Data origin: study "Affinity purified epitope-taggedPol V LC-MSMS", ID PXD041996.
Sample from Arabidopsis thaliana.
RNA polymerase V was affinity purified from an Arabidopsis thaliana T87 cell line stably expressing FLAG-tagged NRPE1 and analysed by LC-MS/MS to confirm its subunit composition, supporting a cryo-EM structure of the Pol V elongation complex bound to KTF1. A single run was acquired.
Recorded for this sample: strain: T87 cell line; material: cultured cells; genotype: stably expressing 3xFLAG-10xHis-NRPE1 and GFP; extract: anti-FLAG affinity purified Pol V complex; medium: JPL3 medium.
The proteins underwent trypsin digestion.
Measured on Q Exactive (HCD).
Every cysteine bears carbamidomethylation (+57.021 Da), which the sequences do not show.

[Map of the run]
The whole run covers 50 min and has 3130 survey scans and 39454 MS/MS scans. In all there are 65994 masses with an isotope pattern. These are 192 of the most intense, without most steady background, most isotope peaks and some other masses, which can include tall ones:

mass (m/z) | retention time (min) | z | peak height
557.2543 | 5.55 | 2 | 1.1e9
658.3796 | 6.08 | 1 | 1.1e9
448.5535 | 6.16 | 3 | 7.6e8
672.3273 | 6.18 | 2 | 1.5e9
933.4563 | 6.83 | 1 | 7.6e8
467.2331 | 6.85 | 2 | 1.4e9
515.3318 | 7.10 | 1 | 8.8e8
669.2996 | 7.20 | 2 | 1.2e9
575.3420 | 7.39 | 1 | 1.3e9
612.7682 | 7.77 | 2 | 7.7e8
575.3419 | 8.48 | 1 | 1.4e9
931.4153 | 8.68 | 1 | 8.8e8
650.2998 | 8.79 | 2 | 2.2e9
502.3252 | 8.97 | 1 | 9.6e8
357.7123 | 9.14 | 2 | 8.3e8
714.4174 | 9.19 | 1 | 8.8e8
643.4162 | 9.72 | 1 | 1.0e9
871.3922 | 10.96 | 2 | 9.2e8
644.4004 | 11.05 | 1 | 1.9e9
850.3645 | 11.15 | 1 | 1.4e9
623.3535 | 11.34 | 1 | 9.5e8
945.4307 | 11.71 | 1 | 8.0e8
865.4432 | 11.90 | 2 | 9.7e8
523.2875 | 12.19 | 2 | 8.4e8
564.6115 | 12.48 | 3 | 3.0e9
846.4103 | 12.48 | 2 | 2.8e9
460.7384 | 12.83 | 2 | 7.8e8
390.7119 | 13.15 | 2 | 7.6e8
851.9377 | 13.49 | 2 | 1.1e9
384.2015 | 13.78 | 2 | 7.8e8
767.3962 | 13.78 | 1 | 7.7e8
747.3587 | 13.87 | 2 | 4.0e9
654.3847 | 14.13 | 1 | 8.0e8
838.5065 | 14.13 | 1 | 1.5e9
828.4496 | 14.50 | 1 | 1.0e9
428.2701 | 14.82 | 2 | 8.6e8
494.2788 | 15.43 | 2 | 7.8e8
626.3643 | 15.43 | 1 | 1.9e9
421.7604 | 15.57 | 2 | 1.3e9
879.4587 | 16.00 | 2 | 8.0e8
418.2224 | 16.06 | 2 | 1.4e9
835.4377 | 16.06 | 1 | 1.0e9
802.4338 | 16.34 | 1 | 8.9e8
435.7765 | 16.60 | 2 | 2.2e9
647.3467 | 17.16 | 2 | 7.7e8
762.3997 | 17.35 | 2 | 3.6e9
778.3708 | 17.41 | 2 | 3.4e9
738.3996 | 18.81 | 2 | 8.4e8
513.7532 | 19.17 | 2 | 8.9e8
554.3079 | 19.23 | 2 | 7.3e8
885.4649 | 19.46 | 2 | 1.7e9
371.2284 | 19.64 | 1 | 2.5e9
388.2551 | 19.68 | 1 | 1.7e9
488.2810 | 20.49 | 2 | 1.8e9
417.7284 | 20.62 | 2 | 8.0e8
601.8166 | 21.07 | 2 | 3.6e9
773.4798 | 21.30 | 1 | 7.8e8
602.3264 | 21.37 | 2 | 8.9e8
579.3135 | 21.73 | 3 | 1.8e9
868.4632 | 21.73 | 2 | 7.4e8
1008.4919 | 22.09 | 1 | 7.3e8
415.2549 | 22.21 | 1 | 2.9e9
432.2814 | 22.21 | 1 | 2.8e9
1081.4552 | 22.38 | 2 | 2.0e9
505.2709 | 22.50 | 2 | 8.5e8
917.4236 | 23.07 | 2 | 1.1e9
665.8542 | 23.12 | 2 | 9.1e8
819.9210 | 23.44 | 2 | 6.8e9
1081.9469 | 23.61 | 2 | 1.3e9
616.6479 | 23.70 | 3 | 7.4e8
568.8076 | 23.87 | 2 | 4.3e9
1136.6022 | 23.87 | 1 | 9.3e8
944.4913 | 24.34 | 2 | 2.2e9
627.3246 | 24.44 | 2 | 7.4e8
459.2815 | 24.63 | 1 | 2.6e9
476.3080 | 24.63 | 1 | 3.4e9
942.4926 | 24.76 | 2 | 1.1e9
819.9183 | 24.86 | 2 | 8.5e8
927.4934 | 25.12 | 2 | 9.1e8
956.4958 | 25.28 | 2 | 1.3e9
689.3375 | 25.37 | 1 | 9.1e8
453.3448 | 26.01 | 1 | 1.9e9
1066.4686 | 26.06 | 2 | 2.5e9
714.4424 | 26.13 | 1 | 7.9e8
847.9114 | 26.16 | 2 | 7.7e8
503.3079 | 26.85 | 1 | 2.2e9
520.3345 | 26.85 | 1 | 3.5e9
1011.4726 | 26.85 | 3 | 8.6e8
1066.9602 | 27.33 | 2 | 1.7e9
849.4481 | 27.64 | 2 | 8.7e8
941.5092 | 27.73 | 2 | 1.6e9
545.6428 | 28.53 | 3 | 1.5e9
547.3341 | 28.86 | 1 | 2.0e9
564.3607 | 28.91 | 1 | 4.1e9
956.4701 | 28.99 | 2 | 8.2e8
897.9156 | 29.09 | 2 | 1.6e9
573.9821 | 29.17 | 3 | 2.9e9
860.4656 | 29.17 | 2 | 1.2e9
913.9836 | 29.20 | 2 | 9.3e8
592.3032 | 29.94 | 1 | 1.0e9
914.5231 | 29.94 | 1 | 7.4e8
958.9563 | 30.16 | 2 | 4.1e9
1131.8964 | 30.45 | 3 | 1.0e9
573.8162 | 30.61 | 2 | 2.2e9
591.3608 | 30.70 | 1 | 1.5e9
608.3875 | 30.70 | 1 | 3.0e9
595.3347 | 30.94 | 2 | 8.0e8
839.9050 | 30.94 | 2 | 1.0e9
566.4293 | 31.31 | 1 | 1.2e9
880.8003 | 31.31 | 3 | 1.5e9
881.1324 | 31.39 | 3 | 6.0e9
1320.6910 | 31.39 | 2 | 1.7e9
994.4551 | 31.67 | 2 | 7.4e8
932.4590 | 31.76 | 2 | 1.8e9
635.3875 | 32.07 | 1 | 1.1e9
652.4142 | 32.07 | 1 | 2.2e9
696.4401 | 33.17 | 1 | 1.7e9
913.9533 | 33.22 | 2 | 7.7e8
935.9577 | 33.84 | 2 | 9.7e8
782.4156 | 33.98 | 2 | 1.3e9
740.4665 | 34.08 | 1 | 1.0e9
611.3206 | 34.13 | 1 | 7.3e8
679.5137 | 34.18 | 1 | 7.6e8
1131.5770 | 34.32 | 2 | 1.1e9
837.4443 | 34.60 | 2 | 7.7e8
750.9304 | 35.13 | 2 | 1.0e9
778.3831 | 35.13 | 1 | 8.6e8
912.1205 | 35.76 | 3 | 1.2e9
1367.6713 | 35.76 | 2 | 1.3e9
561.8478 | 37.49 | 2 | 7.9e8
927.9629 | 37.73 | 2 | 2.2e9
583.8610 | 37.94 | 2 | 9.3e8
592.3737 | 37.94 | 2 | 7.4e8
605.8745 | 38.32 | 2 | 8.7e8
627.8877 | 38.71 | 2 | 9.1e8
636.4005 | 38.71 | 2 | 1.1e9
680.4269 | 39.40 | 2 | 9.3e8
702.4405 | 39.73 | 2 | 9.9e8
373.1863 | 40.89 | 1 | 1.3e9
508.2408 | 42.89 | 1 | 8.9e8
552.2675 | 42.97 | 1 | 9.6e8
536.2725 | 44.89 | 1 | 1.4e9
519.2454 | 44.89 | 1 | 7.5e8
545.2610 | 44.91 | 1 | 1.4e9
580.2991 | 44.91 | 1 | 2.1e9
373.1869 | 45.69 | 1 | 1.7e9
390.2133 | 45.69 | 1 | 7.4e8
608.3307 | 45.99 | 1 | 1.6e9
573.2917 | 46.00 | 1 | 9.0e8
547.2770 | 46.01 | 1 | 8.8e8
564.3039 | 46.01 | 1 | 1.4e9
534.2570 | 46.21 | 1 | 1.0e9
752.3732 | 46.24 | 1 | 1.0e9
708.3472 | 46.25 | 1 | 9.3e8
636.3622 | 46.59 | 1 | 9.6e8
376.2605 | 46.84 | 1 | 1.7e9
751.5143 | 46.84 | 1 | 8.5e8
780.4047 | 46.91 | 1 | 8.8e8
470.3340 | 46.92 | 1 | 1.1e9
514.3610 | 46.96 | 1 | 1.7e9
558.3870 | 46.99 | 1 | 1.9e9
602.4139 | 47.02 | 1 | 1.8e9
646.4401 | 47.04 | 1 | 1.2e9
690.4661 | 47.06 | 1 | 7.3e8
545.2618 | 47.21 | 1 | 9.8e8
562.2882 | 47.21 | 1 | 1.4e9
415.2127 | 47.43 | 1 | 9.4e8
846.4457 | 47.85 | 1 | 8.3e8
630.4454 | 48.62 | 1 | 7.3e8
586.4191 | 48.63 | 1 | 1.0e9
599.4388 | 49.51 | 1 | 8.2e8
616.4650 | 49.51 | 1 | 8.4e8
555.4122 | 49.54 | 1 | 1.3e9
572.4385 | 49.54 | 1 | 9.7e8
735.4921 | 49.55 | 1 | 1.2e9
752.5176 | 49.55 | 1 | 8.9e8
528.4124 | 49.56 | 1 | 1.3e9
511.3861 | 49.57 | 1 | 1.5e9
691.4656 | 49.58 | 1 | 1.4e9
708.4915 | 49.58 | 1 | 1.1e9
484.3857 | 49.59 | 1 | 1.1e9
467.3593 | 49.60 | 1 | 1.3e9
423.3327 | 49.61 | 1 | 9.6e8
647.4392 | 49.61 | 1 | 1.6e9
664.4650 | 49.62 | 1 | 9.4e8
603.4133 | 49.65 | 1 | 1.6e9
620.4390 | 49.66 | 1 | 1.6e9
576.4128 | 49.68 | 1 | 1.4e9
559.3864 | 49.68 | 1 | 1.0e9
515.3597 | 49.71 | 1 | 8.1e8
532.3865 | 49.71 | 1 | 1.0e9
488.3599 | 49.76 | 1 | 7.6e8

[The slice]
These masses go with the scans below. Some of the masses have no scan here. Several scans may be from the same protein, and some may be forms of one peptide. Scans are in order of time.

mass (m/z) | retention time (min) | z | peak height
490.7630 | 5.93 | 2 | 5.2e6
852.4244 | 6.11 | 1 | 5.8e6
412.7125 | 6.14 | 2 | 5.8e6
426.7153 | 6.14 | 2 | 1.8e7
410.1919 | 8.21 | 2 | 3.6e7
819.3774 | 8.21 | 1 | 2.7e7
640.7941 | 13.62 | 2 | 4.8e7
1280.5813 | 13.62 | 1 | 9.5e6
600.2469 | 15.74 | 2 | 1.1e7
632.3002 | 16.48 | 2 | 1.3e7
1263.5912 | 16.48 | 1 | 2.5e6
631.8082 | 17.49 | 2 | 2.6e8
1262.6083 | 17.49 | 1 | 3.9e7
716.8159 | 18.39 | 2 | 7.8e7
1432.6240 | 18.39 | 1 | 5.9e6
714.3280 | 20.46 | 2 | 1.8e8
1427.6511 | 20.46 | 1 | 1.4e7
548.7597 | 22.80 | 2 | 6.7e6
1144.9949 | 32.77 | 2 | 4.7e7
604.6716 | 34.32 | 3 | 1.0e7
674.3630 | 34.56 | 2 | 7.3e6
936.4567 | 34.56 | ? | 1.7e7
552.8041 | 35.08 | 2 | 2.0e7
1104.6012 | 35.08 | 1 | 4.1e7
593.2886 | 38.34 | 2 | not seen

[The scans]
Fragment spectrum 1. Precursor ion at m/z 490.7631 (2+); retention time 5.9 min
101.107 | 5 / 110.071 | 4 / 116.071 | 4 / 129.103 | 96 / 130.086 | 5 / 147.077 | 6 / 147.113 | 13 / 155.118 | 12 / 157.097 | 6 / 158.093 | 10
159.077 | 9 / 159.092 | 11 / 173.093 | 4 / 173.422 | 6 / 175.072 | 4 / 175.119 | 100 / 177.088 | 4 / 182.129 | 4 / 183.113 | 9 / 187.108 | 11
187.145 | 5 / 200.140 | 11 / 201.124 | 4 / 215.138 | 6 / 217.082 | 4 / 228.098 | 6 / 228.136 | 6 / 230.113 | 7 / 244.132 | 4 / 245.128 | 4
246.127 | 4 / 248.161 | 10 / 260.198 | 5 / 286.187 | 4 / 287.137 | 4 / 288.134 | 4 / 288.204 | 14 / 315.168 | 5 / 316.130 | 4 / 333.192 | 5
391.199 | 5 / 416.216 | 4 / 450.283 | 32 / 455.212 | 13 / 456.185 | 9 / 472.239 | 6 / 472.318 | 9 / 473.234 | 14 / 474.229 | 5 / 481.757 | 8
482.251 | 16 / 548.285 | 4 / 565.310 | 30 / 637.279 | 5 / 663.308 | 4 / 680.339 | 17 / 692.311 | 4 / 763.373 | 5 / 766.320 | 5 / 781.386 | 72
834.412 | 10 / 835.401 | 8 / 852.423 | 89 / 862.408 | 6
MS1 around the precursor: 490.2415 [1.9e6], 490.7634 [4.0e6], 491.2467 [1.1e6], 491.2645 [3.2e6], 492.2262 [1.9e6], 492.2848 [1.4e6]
Peak assignments:
* 101.107 = a1
* 158.093 = y1-NH3
* 173.093 = int. AT
* 175.119 = y1
* 182.129 = b2-H2O
* 183.113 = b2-NH3
* 200.140 = b2
* 217.082 = int. TD
* 286.187 = y2-NH3
* 391.199 = y6++
* 416.216 = b4
* 450.283 = y3
* 481.757 = p-H2O++
* 482.251 = p-NH3++
* 548.285 = y4-NH3
* 565.310 = y4
* 663.308 = y5-NH3
* 680.339 = y5
* 763.373 = y6-H2O
* 781.386 = y6
* 834.412 = y7-H2O
* 835.401 = y7-NH3
* 852.423 = y7
Proposed peptides:
1. KATDDFKR (0.99)

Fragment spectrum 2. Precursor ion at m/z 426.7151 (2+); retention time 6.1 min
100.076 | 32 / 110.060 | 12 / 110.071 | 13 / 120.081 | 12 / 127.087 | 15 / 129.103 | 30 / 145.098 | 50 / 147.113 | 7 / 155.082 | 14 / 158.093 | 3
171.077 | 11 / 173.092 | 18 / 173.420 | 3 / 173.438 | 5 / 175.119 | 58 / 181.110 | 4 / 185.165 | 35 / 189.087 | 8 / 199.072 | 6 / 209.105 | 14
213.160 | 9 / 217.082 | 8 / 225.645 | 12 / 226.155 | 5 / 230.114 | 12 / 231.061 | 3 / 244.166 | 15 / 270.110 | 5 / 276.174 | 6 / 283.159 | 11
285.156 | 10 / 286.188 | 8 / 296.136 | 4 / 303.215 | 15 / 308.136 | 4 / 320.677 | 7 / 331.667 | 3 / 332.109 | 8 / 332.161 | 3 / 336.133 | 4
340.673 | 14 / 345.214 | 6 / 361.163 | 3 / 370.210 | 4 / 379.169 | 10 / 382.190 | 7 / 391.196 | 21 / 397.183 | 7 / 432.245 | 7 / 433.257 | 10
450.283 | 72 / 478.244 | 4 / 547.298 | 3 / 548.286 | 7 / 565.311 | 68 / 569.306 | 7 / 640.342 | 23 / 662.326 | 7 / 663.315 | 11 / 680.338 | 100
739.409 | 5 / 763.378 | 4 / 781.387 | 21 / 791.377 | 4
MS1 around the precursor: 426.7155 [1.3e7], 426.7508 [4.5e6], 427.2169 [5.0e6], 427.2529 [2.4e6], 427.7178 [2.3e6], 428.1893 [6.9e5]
Against scan 1, this peptide measures about 128.10 Da lighter. The peaks in common include scan 1's y1, y3, y4, y5, y6 and y6++.
Peak assignments:
* 120.081 = F immonium
* 145.098 = a2
* 155.082 = b2-H2O
* 158.093 = y1-NH3
* 173.092 = b2
* 175.119 = y1
* 189.087 = int. TD-CO
* 199.072 = int. TD-H2O
* 217.082 = int. TD
* 231.061 = int. DD
* 270.110 = b3-H2O
* 276.174 = int. FK
* 283.159 = y4++
* 286.188 = y2-NH3
* 303.215 = y2
* 331.667 = y5-H2O++
* 332.109 = int. TDD
* 332.161 = y5-NH3++
* 340.673 = y5++
* 382.190 = y6-H2O++
* 391.196 = y6++
* 433.257 = y3-NH3
* 450.283 = y3
* 547.298 = y4-H2O
* 548.286 = y4-NH3
* 565.311 = y4
* 662.326 = y5-H2O
* 663.315 = y5-NH3
* 680.338 = y5
* 763.378 = y6-H2O
* 781.387 = y6
Proposed peptides:
1. ATDDFKR (0.99)

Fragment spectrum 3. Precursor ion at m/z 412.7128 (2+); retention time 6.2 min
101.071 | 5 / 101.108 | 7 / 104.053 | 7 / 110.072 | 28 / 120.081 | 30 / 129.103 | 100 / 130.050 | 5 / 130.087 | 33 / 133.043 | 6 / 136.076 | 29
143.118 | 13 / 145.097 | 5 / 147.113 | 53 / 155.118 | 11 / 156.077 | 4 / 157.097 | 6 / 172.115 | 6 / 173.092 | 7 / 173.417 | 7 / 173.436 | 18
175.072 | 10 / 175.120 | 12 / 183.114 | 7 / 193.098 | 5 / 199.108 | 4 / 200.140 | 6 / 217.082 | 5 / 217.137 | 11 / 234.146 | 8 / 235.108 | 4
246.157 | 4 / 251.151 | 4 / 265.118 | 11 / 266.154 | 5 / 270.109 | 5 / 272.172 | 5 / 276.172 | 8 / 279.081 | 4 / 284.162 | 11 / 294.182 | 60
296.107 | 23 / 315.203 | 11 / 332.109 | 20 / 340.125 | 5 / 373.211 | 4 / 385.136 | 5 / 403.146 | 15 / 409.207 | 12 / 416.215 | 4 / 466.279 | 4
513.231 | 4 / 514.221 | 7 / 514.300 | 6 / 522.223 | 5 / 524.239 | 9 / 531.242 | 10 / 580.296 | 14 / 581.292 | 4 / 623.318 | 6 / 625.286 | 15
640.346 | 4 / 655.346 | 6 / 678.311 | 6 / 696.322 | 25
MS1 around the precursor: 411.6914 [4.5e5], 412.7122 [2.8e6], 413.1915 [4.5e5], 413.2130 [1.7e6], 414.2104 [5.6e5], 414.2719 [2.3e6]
Compared with scan 1, this peptide measures about 156.10 Da lighter. Shared peaks include scan 1's b2 and b4. Moved by the same mass: that scan's y3 to 294.182 (y2 here), y4 to 409.207 (y3 here), y5 to 524.239 (y4 here), y6 to 625.286 (y5 here), y7 to 696.322 (y6 here).
Peak assignments:
* 101.108 = a1
* 120.081 = F immonium
* 129.103 = y1-H2O
* 130.087 = y1-NH3
* 147.113 = y1
* 183.114 = b2-NH3
* 200.140 = b2
* 276.172 = y2-H2O
* 284.162 = b3-NH3
* 294.182 = y2
* 332.109 = int. TDD
* 403.146 = int. ATDD
* 409.207 = y3
* 416.215 = b4
* 513.231 = b5-H2O
* 514.221 = b5-NH3
* 524.239 = y4
* 531.242 = b5
* 625.286 = y5
* 678.311 = b6
* 696.322 = y6
Proposed peptides:
1. KATDDFK (0.99)

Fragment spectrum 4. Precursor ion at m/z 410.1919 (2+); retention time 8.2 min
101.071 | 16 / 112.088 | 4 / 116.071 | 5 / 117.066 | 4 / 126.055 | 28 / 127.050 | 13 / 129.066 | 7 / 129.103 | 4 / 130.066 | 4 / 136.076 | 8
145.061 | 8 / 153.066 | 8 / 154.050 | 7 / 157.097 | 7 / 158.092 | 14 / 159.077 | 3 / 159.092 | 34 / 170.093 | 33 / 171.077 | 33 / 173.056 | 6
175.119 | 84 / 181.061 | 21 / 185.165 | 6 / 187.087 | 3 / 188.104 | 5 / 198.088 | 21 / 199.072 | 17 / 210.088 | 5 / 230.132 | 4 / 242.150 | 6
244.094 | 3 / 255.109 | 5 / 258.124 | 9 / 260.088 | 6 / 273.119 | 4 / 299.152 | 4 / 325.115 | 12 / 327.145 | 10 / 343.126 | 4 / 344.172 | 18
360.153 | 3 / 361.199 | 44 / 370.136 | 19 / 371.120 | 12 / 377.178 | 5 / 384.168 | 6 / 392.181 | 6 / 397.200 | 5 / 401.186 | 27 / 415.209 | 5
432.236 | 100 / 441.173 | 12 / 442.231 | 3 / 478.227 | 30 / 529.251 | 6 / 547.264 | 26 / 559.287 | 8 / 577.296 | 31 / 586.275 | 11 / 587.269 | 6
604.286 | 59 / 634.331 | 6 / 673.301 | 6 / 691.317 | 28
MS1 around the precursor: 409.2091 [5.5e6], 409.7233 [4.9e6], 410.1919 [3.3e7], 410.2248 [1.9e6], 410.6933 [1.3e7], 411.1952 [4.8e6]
Peak assignments:
* 101.071 = a1
* 112.088 = R-NH3 immonium
* 117.066 = int. SG-CO
* 127.050 = int. SG-H2O
* 145.061 = int. SG
* 158.092 = y1-NH3
* 159.092 = W immonium
* 173.056 = int. GD
* 175.119 = y1
* 188.104 = a2
* 198.088 = b2-H2O
* 199.072 = b2-NH3
* 244.094 = int. GDA
* 255.109 = b3-H2O
* 258.124 = int. AW
* 260.088 = int. SGD
* 273.119 = b3
* 344.172 = y2-NH3
* 361.199 = y2
* 370.136 = b4-H2O
* 371.120 = b4-NH3
* 401.186 = p-H2O++
* 415.209 = y3-NH3
* 432.236 = y3
* 441.173 = b5-H2O
* 529.251 = y4-H2O
* 547.264 = y4
* 586.275 = y5-H2O
* 604.286 = y5
* 673.301 = y6-H2O
* 691.317 = y6
Proposed peptides:
1. QSGDAWR (0.99)

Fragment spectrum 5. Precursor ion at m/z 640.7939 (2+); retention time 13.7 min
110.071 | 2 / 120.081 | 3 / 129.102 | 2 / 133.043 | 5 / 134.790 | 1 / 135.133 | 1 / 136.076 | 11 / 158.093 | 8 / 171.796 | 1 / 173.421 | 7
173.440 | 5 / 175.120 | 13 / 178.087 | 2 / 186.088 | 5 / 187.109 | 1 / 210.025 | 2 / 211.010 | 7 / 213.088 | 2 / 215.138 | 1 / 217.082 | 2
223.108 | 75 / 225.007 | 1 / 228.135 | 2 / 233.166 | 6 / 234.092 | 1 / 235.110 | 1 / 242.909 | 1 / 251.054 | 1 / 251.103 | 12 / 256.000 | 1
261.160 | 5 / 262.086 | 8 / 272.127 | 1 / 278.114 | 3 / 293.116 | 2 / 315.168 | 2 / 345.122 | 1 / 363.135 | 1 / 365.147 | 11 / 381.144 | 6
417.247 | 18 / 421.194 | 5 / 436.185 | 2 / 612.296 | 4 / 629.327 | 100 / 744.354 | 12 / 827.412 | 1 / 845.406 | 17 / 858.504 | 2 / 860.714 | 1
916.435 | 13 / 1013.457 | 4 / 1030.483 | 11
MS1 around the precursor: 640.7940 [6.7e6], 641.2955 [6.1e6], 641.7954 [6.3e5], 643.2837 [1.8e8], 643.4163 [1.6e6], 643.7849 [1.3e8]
Peak assignments:
* 136.076 = Y immonium
* 158.093 = y1-NH3
* 175.120 = y1
* 186.088 = int. NA
* 213.088 = int. DP
* 217.082 = int. TD
* 223.108 = a2
* 251.103 = b2
* 278.114 = int. YN
* 315.168 = y5++
* 365.147 = b3
* 417.247 = y3
* 436.185 = b4
* 612.296 = y5-NH3
* 629.327 = y5
* 744.354 = y6
* 845.406 = y7
* 916.435 = y8
* 1013.457 = y9-NH3
* 1030.483 = y9
Proposed peptides:
1. SYNATDPDLER (0.99)

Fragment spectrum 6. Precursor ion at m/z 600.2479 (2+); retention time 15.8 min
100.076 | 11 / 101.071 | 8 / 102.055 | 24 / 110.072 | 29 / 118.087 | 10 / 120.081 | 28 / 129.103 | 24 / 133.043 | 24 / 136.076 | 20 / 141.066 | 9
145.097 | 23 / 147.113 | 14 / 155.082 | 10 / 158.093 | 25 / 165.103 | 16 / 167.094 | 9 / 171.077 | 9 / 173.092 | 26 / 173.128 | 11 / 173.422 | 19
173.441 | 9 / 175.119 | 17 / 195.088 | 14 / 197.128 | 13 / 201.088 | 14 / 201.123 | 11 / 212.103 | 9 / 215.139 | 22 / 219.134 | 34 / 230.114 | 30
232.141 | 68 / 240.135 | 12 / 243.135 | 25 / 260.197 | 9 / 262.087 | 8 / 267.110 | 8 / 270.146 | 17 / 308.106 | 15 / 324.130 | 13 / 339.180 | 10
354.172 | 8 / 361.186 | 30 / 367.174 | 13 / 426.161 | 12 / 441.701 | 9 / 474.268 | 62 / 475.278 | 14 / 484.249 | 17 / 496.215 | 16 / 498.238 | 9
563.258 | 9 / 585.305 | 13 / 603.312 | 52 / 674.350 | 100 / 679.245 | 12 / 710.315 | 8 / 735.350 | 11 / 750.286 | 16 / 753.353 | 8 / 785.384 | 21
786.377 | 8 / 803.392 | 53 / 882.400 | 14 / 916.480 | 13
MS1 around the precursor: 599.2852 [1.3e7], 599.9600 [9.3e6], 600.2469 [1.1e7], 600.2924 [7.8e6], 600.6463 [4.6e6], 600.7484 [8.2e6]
Peak assignments:
* 100.076 = y1-H2O
* 101.071 = Q immonium
* 102.055 = E immonium
* 118.087 = y1
* 120.081 = F immonium
* 133.043 = C(cam) immonium
* 201.123 = y2-H2O
* 219.134 = y2
* 308.106 = b2
* 679.245 = b5
* 750.286 = b6
Proposed peptides:
1. FCQENAACTV (0.80)
2. another sequence or form (0.20)

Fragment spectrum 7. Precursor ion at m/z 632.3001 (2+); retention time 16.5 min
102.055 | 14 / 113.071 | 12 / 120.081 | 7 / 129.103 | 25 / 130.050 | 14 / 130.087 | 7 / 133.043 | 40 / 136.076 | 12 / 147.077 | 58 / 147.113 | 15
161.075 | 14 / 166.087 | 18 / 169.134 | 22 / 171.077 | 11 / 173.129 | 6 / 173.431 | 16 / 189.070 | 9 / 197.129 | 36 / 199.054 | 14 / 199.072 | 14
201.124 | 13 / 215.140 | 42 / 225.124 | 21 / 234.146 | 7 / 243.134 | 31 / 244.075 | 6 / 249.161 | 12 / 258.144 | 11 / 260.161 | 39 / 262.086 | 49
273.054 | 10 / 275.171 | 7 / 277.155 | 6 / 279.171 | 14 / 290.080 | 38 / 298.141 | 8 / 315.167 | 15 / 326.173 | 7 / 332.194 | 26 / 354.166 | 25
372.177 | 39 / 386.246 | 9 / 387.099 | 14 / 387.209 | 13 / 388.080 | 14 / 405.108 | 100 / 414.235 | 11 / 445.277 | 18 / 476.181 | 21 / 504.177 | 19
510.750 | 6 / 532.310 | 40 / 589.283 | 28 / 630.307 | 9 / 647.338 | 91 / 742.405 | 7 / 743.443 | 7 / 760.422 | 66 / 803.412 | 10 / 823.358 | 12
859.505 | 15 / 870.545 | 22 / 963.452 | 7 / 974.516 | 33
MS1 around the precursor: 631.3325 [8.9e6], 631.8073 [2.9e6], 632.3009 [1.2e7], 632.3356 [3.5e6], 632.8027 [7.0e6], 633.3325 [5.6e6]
Peak assignments:
* 102.055 = E immonium
* 129.103 = y1-H2O
* 130.087 = y1-NH3
* 133.043 = a1
* 147.113 = y1
* 173.129 = int. SL-CO
* 201.124 = int. SL
* 258.144 = y2-NH3
* 262.086 = a2
* 275.171 = y2
* 290.080 = b2
* 315.167 = y3-NH3
* 332.194 = y3
* 387.099 = b3-H2O
* 405.108 = b3
* 445.277 = y4
* 476.181 = a4
* 504.177 = b4
* 532.310 = y5
* 630.307 = y6-NH3
* 647.338 = y6
* 742.405 = y7-H2O
* 760.422 = y7
* 974.516 = y9
Proposed peptides:
1. CEDVIN(+0.98)SLGQK (0.99)

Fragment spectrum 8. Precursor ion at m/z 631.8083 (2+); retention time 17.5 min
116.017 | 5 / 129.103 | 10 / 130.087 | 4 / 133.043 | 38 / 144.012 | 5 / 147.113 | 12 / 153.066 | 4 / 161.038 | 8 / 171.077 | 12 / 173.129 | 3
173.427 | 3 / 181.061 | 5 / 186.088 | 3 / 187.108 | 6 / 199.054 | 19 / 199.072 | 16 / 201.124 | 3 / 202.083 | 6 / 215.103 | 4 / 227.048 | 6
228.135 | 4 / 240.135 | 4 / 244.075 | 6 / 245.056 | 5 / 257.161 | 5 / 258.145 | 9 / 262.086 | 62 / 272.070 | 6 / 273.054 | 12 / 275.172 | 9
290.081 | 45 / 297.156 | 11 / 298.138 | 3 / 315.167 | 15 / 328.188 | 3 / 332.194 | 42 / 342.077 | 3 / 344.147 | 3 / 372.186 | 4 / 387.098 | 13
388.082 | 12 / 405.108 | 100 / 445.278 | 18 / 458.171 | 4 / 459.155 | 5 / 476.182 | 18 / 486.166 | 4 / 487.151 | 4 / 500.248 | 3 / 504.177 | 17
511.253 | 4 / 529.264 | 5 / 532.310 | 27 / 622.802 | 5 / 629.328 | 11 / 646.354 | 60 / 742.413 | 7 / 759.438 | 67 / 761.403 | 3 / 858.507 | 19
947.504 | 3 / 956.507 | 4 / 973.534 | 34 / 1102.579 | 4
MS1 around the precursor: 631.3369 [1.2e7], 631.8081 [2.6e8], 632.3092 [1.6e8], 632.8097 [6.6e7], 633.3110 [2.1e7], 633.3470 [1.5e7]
Compared with scan 7, this peptide measures about 0.98 Da lighter. The peaks in common include that scan's b2, b3, b4, y1, y2, y3, y4 and y5. Shifted by that mass: that scan's y6 to 646.354, y7 to 759.438, y9 to 973.534.
Peak assignments:
* 129.103 = y1-H2O
* 130.087 = y1-NH3
* 133.043 = a1
* 147.113 = y1
* 173.129 = int. SL-CO
* 186.088 = int. GQ
* 187.108 = int. DV-CO
* 201.124 = int. SL
* 202.083 = int. NS
* 215.103 = int. DV
* 228.135 = int. IN
* 257.161 = y2-H2O
* 258.145 = y2-NH3
* 262.086 = a2
* 272.070 = b2-H2O
* 275.172 = y2
* 290.081 = b2
* 315.167 = y3-NH3
* 328.188 = int. DVI
* 332.194 = y3
* 344.147 = int. EDV
* 372.186 = int. NSLG
* 387.098 = b3-H2O
* 405.108 = b3
* 445.278 = y4
* 476.182 = a4
* 486.166 = b4-H2O
* 504.177 = b4
* 532.310 = y5
* 622.802 = p-H2O++
* 629.328 = y6-NH3
* 646.354 = y6
* 742.413 = y7-NH3
* 759.438 = y7
* 858.507 = y8
* 956.507 = y9-NH3
* 973.534 = y9
* 1102.579 = y10
Proposed peptides:
1. CEDVINSLGQK (0.99)

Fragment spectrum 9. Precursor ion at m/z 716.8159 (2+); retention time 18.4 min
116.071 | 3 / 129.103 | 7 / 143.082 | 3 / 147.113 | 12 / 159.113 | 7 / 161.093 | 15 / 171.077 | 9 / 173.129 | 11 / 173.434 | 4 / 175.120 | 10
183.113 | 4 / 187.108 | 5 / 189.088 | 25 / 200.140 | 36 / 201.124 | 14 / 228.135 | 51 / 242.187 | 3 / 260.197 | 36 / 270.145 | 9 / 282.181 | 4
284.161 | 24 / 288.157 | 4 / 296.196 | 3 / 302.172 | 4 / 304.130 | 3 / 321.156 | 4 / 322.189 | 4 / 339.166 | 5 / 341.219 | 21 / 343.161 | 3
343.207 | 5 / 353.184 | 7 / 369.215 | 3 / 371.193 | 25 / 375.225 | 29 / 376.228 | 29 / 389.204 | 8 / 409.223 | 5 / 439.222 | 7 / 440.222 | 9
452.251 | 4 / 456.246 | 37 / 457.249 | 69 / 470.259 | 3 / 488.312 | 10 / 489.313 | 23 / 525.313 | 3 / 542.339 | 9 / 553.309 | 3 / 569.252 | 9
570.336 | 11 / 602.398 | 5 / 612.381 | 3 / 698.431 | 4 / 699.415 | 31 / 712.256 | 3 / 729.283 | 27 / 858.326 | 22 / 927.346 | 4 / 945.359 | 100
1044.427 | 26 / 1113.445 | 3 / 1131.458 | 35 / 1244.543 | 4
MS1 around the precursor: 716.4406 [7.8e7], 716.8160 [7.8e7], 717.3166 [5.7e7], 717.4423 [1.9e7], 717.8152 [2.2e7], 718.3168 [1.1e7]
Peak assignments:
* 161.093 = a2
* 171.077 = b2-H2O
* 175.120 = y1
* 189.088 = b2
* 270.145 = int. SLS-H2O
* 284.161 = b3-H2O
* 288.157 = int. SLS
* 302.172 = b3
* 322.189 = y2
* 371.193 = b4-H2O
* 389.204 = b4
* 409.223 = y3
* 470.259 = b5-H2O
* 569.252 = y4
* 712.256 = y5-NH3
* 729.283 = y5
* 858.326 = y6
* 927.346 = y7-H2O
* 945.359 = y7
* 1044.427 = y8
* 1113.445 = y9-H2O
* 1131.458 = y9
* 1244.543 = y10
Proposed peptides:
1. TSLSVSECCSFR (0.99)

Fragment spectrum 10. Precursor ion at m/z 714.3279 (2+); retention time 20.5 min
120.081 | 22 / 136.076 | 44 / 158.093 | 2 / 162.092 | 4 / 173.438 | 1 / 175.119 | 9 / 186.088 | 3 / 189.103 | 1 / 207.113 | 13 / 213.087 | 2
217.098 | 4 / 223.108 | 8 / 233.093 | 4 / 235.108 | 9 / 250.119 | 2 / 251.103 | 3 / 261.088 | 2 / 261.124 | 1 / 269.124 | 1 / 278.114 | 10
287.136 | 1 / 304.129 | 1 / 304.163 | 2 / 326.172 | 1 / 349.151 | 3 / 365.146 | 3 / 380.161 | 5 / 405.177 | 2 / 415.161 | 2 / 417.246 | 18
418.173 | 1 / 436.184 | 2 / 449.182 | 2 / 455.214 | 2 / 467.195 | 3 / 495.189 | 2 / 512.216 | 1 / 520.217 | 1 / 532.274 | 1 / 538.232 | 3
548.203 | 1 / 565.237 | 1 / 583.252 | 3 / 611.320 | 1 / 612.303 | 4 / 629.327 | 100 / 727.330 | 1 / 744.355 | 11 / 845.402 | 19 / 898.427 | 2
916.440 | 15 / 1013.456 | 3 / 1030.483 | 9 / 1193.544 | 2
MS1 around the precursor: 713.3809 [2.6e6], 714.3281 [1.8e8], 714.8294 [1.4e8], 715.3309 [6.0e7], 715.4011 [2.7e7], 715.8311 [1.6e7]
Relative to scan 5, the neutral mass is about 147.07 Da heavier. Recurring here: scan 5's y1, y3, y5, y6, y7, y8 and y9. Moved by the same mass: scan 5's b3 to 512.216 (b4 here), b4 to 583.252 (b5 here).
Peak assignments:
* 120.081 = F immonium
* 136.076 = Y immonium
* 158.093 = y1-NH3
* 175.119 = y1
* 186.088 = int. NA
* 207.113 = a2
* 213.087 = int. DP
* 217.098 = b2-H2O
* 223.108 = int. SY-CO
* 233.093 = int. SY-H2O
* 235.108 = b2
* 250.119 = int. YN-CO
* 251.103 = int. SY
* 278.114 = int. YN
* 287.136 = y2-NH3
* 304.163 = y2
* 326.172 = int. PDL
* 349.151 = int. YNA
* 365.146 = int. SYN
* 380.161 = b3-H2O
* 417.246 = y3
* 436.184 = int. SYNA
* 455.214 = int. PDLE
* 495.189 = b4-NH3
* 512.216 = b4
* 532.274 = y4
* 565.237 = b5-H2O
* 583.252 = b5
* 611.320 = y5-H2O
* 612.303 = y5-NH3
* 629.327 = y5
* 727.330 = y6-NH3
* 744.355 = y6
* 845.402 = y7
* 898.427 = y8-H2O
* 916.440 = y8
* 1013.456 = y9-NH3
* 1030.483 = y9
* 1193.544 = y10
Proposed peptides:
1. FSYNATDPDLER (0.99)

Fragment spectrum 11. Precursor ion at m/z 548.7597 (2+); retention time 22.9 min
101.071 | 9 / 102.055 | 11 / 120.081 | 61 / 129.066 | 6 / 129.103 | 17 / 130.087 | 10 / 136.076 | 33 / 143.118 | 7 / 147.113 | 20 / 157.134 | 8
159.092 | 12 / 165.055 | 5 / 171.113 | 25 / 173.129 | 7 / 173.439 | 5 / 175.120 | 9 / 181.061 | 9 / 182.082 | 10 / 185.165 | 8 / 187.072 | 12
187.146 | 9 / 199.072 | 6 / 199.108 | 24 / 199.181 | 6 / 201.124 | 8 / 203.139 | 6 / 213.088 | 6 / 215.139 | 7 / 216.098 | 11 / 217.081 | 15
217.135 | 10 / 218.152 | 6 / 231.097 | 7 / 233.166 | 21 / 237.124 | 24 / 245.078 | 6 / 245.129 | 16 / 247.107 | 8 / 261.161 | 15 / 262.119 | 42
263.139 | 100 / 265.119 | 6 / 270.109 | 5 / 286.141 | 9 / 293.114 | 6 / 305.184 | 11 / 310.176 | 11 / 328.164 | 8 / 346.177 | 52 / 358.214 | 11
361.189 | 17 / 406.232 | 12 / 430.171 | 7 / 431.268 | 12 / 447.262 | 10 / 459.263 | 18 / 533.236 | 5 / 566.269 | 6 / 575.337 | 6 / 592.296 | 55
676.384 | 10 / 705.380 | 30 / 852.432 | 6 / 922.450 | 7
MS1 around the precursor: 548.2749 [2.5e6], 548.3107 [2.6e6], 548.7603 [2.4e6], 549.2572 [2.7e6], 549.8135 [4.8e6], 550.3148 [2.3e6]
Peak assignments:
* 159.092 = W immonium
* 175.120 = y1
* 575.337 = y4
* 676.384 = y5
* 922.450 = y7
Proposed peptides:
1. SSDMTTWIR (0.65)
2. another sequence or form (0.35)

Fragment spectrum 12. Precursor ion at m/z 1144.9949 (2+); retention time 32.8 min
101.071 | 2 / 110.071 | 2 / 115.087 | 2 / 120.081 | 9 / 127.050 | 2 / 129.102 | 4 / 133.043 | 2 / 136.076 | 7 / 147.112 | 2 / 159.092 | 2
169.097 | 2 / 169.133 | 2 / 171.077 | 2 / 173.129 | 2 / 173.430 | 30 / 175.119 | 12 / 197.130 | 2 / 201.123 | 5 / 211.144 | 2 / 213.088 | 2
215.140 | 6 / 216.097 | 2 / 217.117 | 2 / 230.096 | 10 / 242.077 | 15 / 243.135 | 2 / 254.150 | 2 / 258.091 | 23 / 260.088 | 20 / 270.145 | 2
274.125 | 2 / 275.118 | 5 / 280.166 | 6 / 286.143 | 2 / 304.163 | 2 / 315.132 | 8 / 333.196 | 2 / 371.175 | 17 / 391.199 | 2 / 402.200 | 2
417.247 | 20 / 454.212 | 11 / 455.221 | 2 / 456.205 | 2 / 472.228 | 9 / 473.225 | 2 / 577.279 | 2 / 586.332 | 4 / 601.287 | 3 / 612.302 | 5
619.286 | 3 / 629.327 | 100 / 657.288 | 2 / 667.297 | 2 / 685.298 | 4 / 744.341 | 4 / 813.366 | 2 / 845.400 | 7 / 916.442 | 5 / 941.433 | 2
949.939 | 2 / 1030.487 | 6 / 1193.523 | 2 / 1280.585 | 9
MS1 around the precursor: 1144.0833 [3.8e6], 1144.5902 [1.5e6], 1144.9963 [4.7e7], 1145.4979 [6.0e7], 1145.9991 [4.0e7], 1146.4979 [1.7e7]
Relative to scan 10, this peptide measures about 861.33 Da heavier. The peaks in common include scan 10's y1, y2, y3, y5, y7, y8 and y9.
Peak assignments:
* 120.081 = F immonium
* 127.050 = b2-H2O
* 133.043 = C(cam) immonium
* 136.076 = Y immonium
* 175.119 = y1
* 197.130 = int. LT-H2O
* 213.088 = int. DP
* 215.140 = int. LT
* 230.096 = int. PC-CO
* 242.077 = b3-H2O
* 243.135 = int. LE
* 258.091 = int. PC
* 260.088 = b3
* 274.125 = int. CL
* 304.163 = y2
* 371.175 = int. PCL
* 417.247 = y3
* 612.302 = y5-NH3
* 629.327 = y5
* 845.400 = y7
* 916.442 = y8
* 941.433 = y16-NH3++
* 949.939 = y16++
* 1030.487 = y9
* 1280.585 = y11
Proposed peptides:
1. GSDMPCLTFSYNATDPDLER (0.99)

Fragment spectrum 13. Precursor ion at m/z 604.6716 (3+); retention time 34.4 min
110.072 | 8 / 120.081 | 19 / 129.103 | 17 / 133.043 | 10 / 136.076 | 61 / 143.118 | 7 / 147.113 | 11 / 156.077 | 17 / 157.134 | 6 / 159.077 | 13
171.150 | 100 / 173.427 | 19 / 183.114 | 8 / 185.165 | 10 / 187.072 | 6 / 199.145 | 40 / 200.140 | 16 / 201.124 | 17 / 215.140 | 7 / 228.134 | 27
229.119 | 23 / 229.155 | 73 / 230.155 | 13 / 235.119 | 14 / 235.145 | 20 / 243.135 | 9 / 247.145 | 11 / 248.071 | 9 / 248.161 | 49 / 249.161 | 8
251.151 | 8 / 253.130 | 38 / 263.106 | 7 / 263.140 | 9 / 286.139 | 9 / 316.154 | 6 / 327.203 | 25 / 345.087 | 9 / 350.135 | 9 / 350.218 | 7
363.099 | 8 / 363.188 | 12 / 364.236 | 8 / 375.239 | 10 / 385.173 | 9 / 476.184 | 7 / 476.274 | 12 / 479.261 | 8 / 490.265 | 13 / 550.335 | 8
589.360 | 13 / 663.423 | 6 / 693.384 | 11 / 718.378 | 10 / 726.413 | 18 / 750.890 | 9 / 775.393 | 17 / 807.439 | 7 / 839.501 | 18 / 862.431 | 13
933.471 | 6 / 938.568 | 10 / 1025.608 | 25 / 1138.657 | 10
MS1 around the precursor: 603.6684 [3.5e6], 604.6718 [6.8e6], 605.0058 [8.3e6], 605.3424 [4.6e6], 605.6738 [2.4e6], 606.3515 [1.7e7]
Peak assignments:
* 110.072 = H immonium
* 129.103 = y1-H2O
* 133.043 = C(cam) immonium
* 147.113 = y1
* 171.150 = a2
* 199.145 = b2
* 248.161 = y2
* 316.154 = int. IDS
* 345.087 = int. DSC-H2O
* 350.218 = int. VLH
* 363.099 = int. DSC
* 363.188 = y3
* 364.236 = int. LHL
* 476.184 = int. IDSC
* 476.274 = y4
* 479.261 = int. HLID
* 589.360 = y5
* 693.384 = y12++
* 726.413 = y6
* 750.890 = y13++
* 807.439 = y14++
* 839.501 = y7
* 938.568 = y8
* 1025.608 = y9
Proposed peptides:
1. VVIDSCLSVLHLIDTK (0.99)

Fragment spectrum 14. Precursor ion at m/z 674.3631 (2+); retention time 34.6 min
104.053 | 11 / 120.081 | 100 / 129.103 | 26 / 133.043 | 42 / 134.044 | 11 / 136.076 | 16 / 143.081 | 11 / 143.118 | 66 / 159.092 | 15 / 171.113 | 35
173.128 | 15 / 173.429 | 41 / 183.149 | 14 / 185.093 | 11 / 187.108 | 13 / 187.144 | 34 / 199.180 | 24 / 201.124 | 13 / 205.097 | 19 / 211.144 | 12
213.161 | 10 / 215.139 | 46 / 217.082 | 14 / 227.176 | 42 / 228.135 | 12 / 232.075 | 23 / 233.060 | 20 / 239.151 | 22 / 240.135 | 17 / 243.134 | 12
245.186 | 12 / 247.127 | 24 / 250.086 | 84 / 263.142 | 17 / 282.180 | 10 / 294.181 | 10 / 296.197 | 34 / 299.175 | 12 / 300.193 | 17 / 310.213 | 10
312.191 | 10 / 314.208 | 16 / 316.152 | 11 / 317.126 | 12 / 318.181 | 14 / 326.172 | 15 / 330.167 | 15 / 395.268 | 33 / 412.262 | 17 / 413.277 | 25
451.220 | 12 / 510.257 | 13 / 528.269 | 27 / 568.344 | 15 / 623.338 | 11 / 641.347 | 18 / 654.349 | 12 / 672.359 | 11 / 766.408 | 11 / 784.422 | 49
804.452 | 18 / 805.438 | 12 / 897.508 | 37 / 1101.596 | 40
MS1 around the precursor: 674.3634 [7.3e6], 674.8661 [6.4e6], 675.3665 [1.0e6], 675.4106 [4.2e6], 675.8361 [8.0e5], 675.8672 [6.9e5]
Peak assignments:
* 120.081 = F immonium
* 134.044 = y1
* 239.151 = b2-H2O
* 240.135 = b2-NH3
* 247.127 = y2
* 294.181 = int. PTI-H2O
* 312.191 = int. PTI
* 318.181 = int. IFG
* 330.167 = int. ISE
* 451.220 = y4
* 528.269 = int. PTISE
* 568.344 = b5
* 641.347 = int. PTISEI
* 766.408 = b7-H2O
* 784.422 = b7
* 897.508 = b8
* 1101.596 = b10
Proposed peptides:
1. KQPTISEIFGID (0.85)
2. another sequence or form (0.15)

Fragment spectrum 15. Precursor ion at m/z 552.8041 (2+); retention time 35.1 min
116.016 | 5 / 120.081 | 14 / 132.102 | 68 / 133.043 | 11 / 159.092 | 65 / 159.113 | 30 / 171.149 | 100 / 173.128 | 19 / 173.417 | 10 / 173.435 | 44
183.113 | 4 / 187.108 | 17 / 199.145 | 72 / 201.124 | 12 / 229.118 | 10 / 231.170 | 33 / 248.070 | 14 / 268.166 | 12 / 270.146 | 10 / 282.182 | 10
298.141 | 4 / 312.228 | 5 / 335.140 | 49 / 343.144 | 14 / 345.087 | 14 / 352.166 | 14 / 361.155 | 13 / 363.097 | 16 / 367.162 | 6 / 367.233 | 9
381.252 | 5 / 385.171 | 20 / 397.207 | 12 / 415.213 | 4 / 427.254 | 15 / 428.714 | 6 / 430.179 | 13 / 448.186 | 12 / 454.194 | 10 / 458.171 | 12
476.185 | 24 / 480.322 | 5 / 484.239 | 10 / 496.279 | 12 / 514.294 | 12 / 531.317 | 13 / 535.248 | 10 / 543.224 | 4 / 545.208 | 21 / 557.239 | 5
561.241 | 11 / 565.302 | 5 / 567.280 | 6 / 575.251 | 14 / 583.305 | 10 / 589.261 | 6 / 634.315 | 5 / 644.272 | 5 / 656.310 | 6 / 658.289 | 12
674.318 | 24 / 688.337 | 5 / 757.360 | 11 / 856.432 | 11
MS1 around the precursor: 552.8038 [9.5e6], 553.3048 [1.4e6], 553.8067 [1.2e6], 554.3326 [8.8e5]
Compared with scan 13, this peptide measures about 707.40 Da lighter. Recurring here: scan 13's b2. Shifted by that mass: scan 13's y7 to 132.102 (y1 here), y8 to 231.170 (y2 here).
Peak assignments:
* 132.102 = y1
* 133.043 = C(cam) immonium
* 171.149 = a2
* 199.145 = b2
* 231.170 = y2
* 312.228 = b3
* 343.144 = int. SCL-H2O
* 345.087 = int. DSC-H2O
* 361.155 = int. SCL
* 363.097 = int. DSC
* 427.254 = b4
* 448.186 = int. SCLS
* 496.279 = b5-H2O
* 514.294 = b5
* 656.310 = b6-H2O
* 674.318 = b6
* 856.432 = b8-H2O
Proposed peptides:
1. VVIDSCLSVL (0.99)

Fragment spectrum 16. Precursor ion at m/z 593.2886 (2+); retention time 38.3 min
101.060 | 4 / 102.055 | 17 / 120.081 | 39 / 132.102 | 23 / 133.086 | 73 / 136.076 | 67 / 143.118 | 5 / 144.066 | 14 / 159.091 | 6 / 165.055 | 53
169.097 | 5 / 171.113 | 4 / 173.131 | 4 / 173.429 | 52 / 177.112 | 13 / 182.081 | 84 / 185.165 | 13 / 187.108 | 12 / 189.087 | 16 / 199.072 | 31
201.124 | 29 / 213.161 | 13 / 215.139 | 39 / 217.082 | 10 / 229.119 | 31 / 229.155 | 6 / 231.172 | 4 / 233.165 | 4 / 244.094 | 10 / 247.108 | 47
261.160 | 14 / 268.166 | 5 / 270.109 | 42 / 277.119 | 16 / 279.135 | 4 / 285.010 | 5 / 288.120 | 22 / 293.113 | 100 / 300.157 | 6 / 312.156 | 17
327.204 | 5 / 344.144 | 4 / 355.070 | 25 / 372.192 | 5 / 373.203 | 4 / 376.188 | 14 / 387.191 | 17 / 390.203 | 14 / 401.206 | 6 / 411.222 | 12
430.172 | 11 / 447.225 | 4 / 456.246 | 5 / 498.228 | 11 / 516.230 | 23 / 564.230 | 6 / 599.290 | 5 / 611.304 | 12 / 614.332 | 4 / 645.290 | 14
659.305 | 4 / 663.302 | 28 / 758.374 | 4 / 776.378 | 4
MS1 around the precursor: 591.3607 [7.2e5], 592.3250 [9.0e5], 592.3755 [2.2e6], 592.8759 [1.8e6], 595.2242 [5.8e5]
Peak assignments:
* 102.055 = E immonium
* 120.081 = F immonium
* 136.076 = Y immonium
* 143.118 = int. AV-CO
* 171.113 = int. AV
* 182.081 = y1
* 185.165 = int. LV-CO
* 189.087 = a2
* 199.072 = b2-H2O
* 201.124 = int. VE-CO
* 213.161 = int. LV
* 217.082 = b2
* 229.119 = int. VE
* 233.165 = int. FL-CO
* 261.160 = int. FL
* 270.109 = b3-H2O
* 277.119 = int. EF
* 288.120 = b3
* 293.113 = y2-H2O
* 300.157 = int. AVE
* 372.192 = int. EFL-H2O
* 376.188 = int. VEF
* 387.191 = b4
* 390.203 = int. EFL
* 401.206 = int. TAVE
* 447.225 = int. AVEF
* 516.230 = b5
* 645.290 = b6-H2O
* 663.302 = b6
* 758.374 = b7-H2O
* 776.378 = b7
Proposed peptides:
1. DTAVEFLVEY (0.99)

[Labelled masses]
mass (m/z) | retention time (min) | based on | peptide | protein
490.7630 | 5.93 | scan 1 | KATDDFKR | NRPE1
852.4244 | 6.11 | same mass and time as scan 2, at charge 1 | ATDDFKR | NRPE1
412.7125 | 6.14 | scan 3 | KATDDFK | NRPE1
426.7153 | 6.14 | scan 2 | ATDDFKR | NRPE1
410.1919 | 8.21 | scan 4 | QSGDAWR | NRPE1
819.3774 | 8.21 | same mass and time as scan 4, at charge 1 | QSGDAWR | NRPE1
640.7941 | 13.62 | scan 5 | SYNATDPDLER | NRPE1
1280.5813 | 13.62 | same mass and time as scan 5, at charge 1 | SYNATDPDLER | NRPE1
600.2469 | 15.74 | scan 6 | FCQENAACTV (uncertain) | NRPE1, if the peptide is right
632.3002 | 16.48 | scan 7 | CEDVIN(+0.98)SLGQK | NRPE1
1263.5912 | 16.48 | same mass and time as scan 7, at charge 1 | CEDVIN(+0.98)SLGQK | NRPE1
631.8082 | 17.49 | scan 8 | CEDVINSLGQK | NRPE1
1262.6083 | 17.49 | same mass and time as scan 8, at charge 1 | CEDVINSLGQK | NRPE1
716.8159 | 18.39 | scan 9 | TSLSVSECCSFR | NRPE1
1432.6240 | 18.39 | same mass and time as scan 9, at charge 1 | TSLSVSECCSFR | NRPE1
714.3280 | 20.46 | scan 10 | FSYNATDPDLER | NRPE1
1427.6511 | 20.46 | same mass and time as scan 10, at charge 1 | FSYNATDPDLER | NRPE1
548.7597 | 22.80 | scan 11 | SSDMTTWIR (uncertain) | NRPE1, if the peptide is right
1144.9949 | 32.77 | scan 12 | GSDMPCLTFSYNATDPDLER | NRPE1
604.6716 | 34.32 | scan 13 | VVIDSCLSVLHLIDTK | NRPE1
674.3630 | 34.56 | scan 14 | KQPTISEIFGID | NRPE1
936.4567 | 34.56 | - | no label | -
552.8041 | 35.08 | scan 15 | VVIDSCLSVL | NRPE1
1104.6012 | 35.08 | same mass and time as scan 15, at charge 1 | VVIDSCLSVL | NRPE1
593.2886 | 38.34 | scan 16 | DTAVEFLVEY | NRPE1

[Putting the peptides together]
- Scans 1, 2, 3, 4, 5, 7, 8, 9, 10, 12, 13, 14, 15 and 16: 13 peptides of DNA-directed RNA polymerase V subunit 1 (NRPE1, Q5D869). These scans cover residues 910-919, 921-932, 960-970, 974-993, 1000-1019 and 1083-1105 of its 1976 residues. Scans 6 and 11 may belong here too.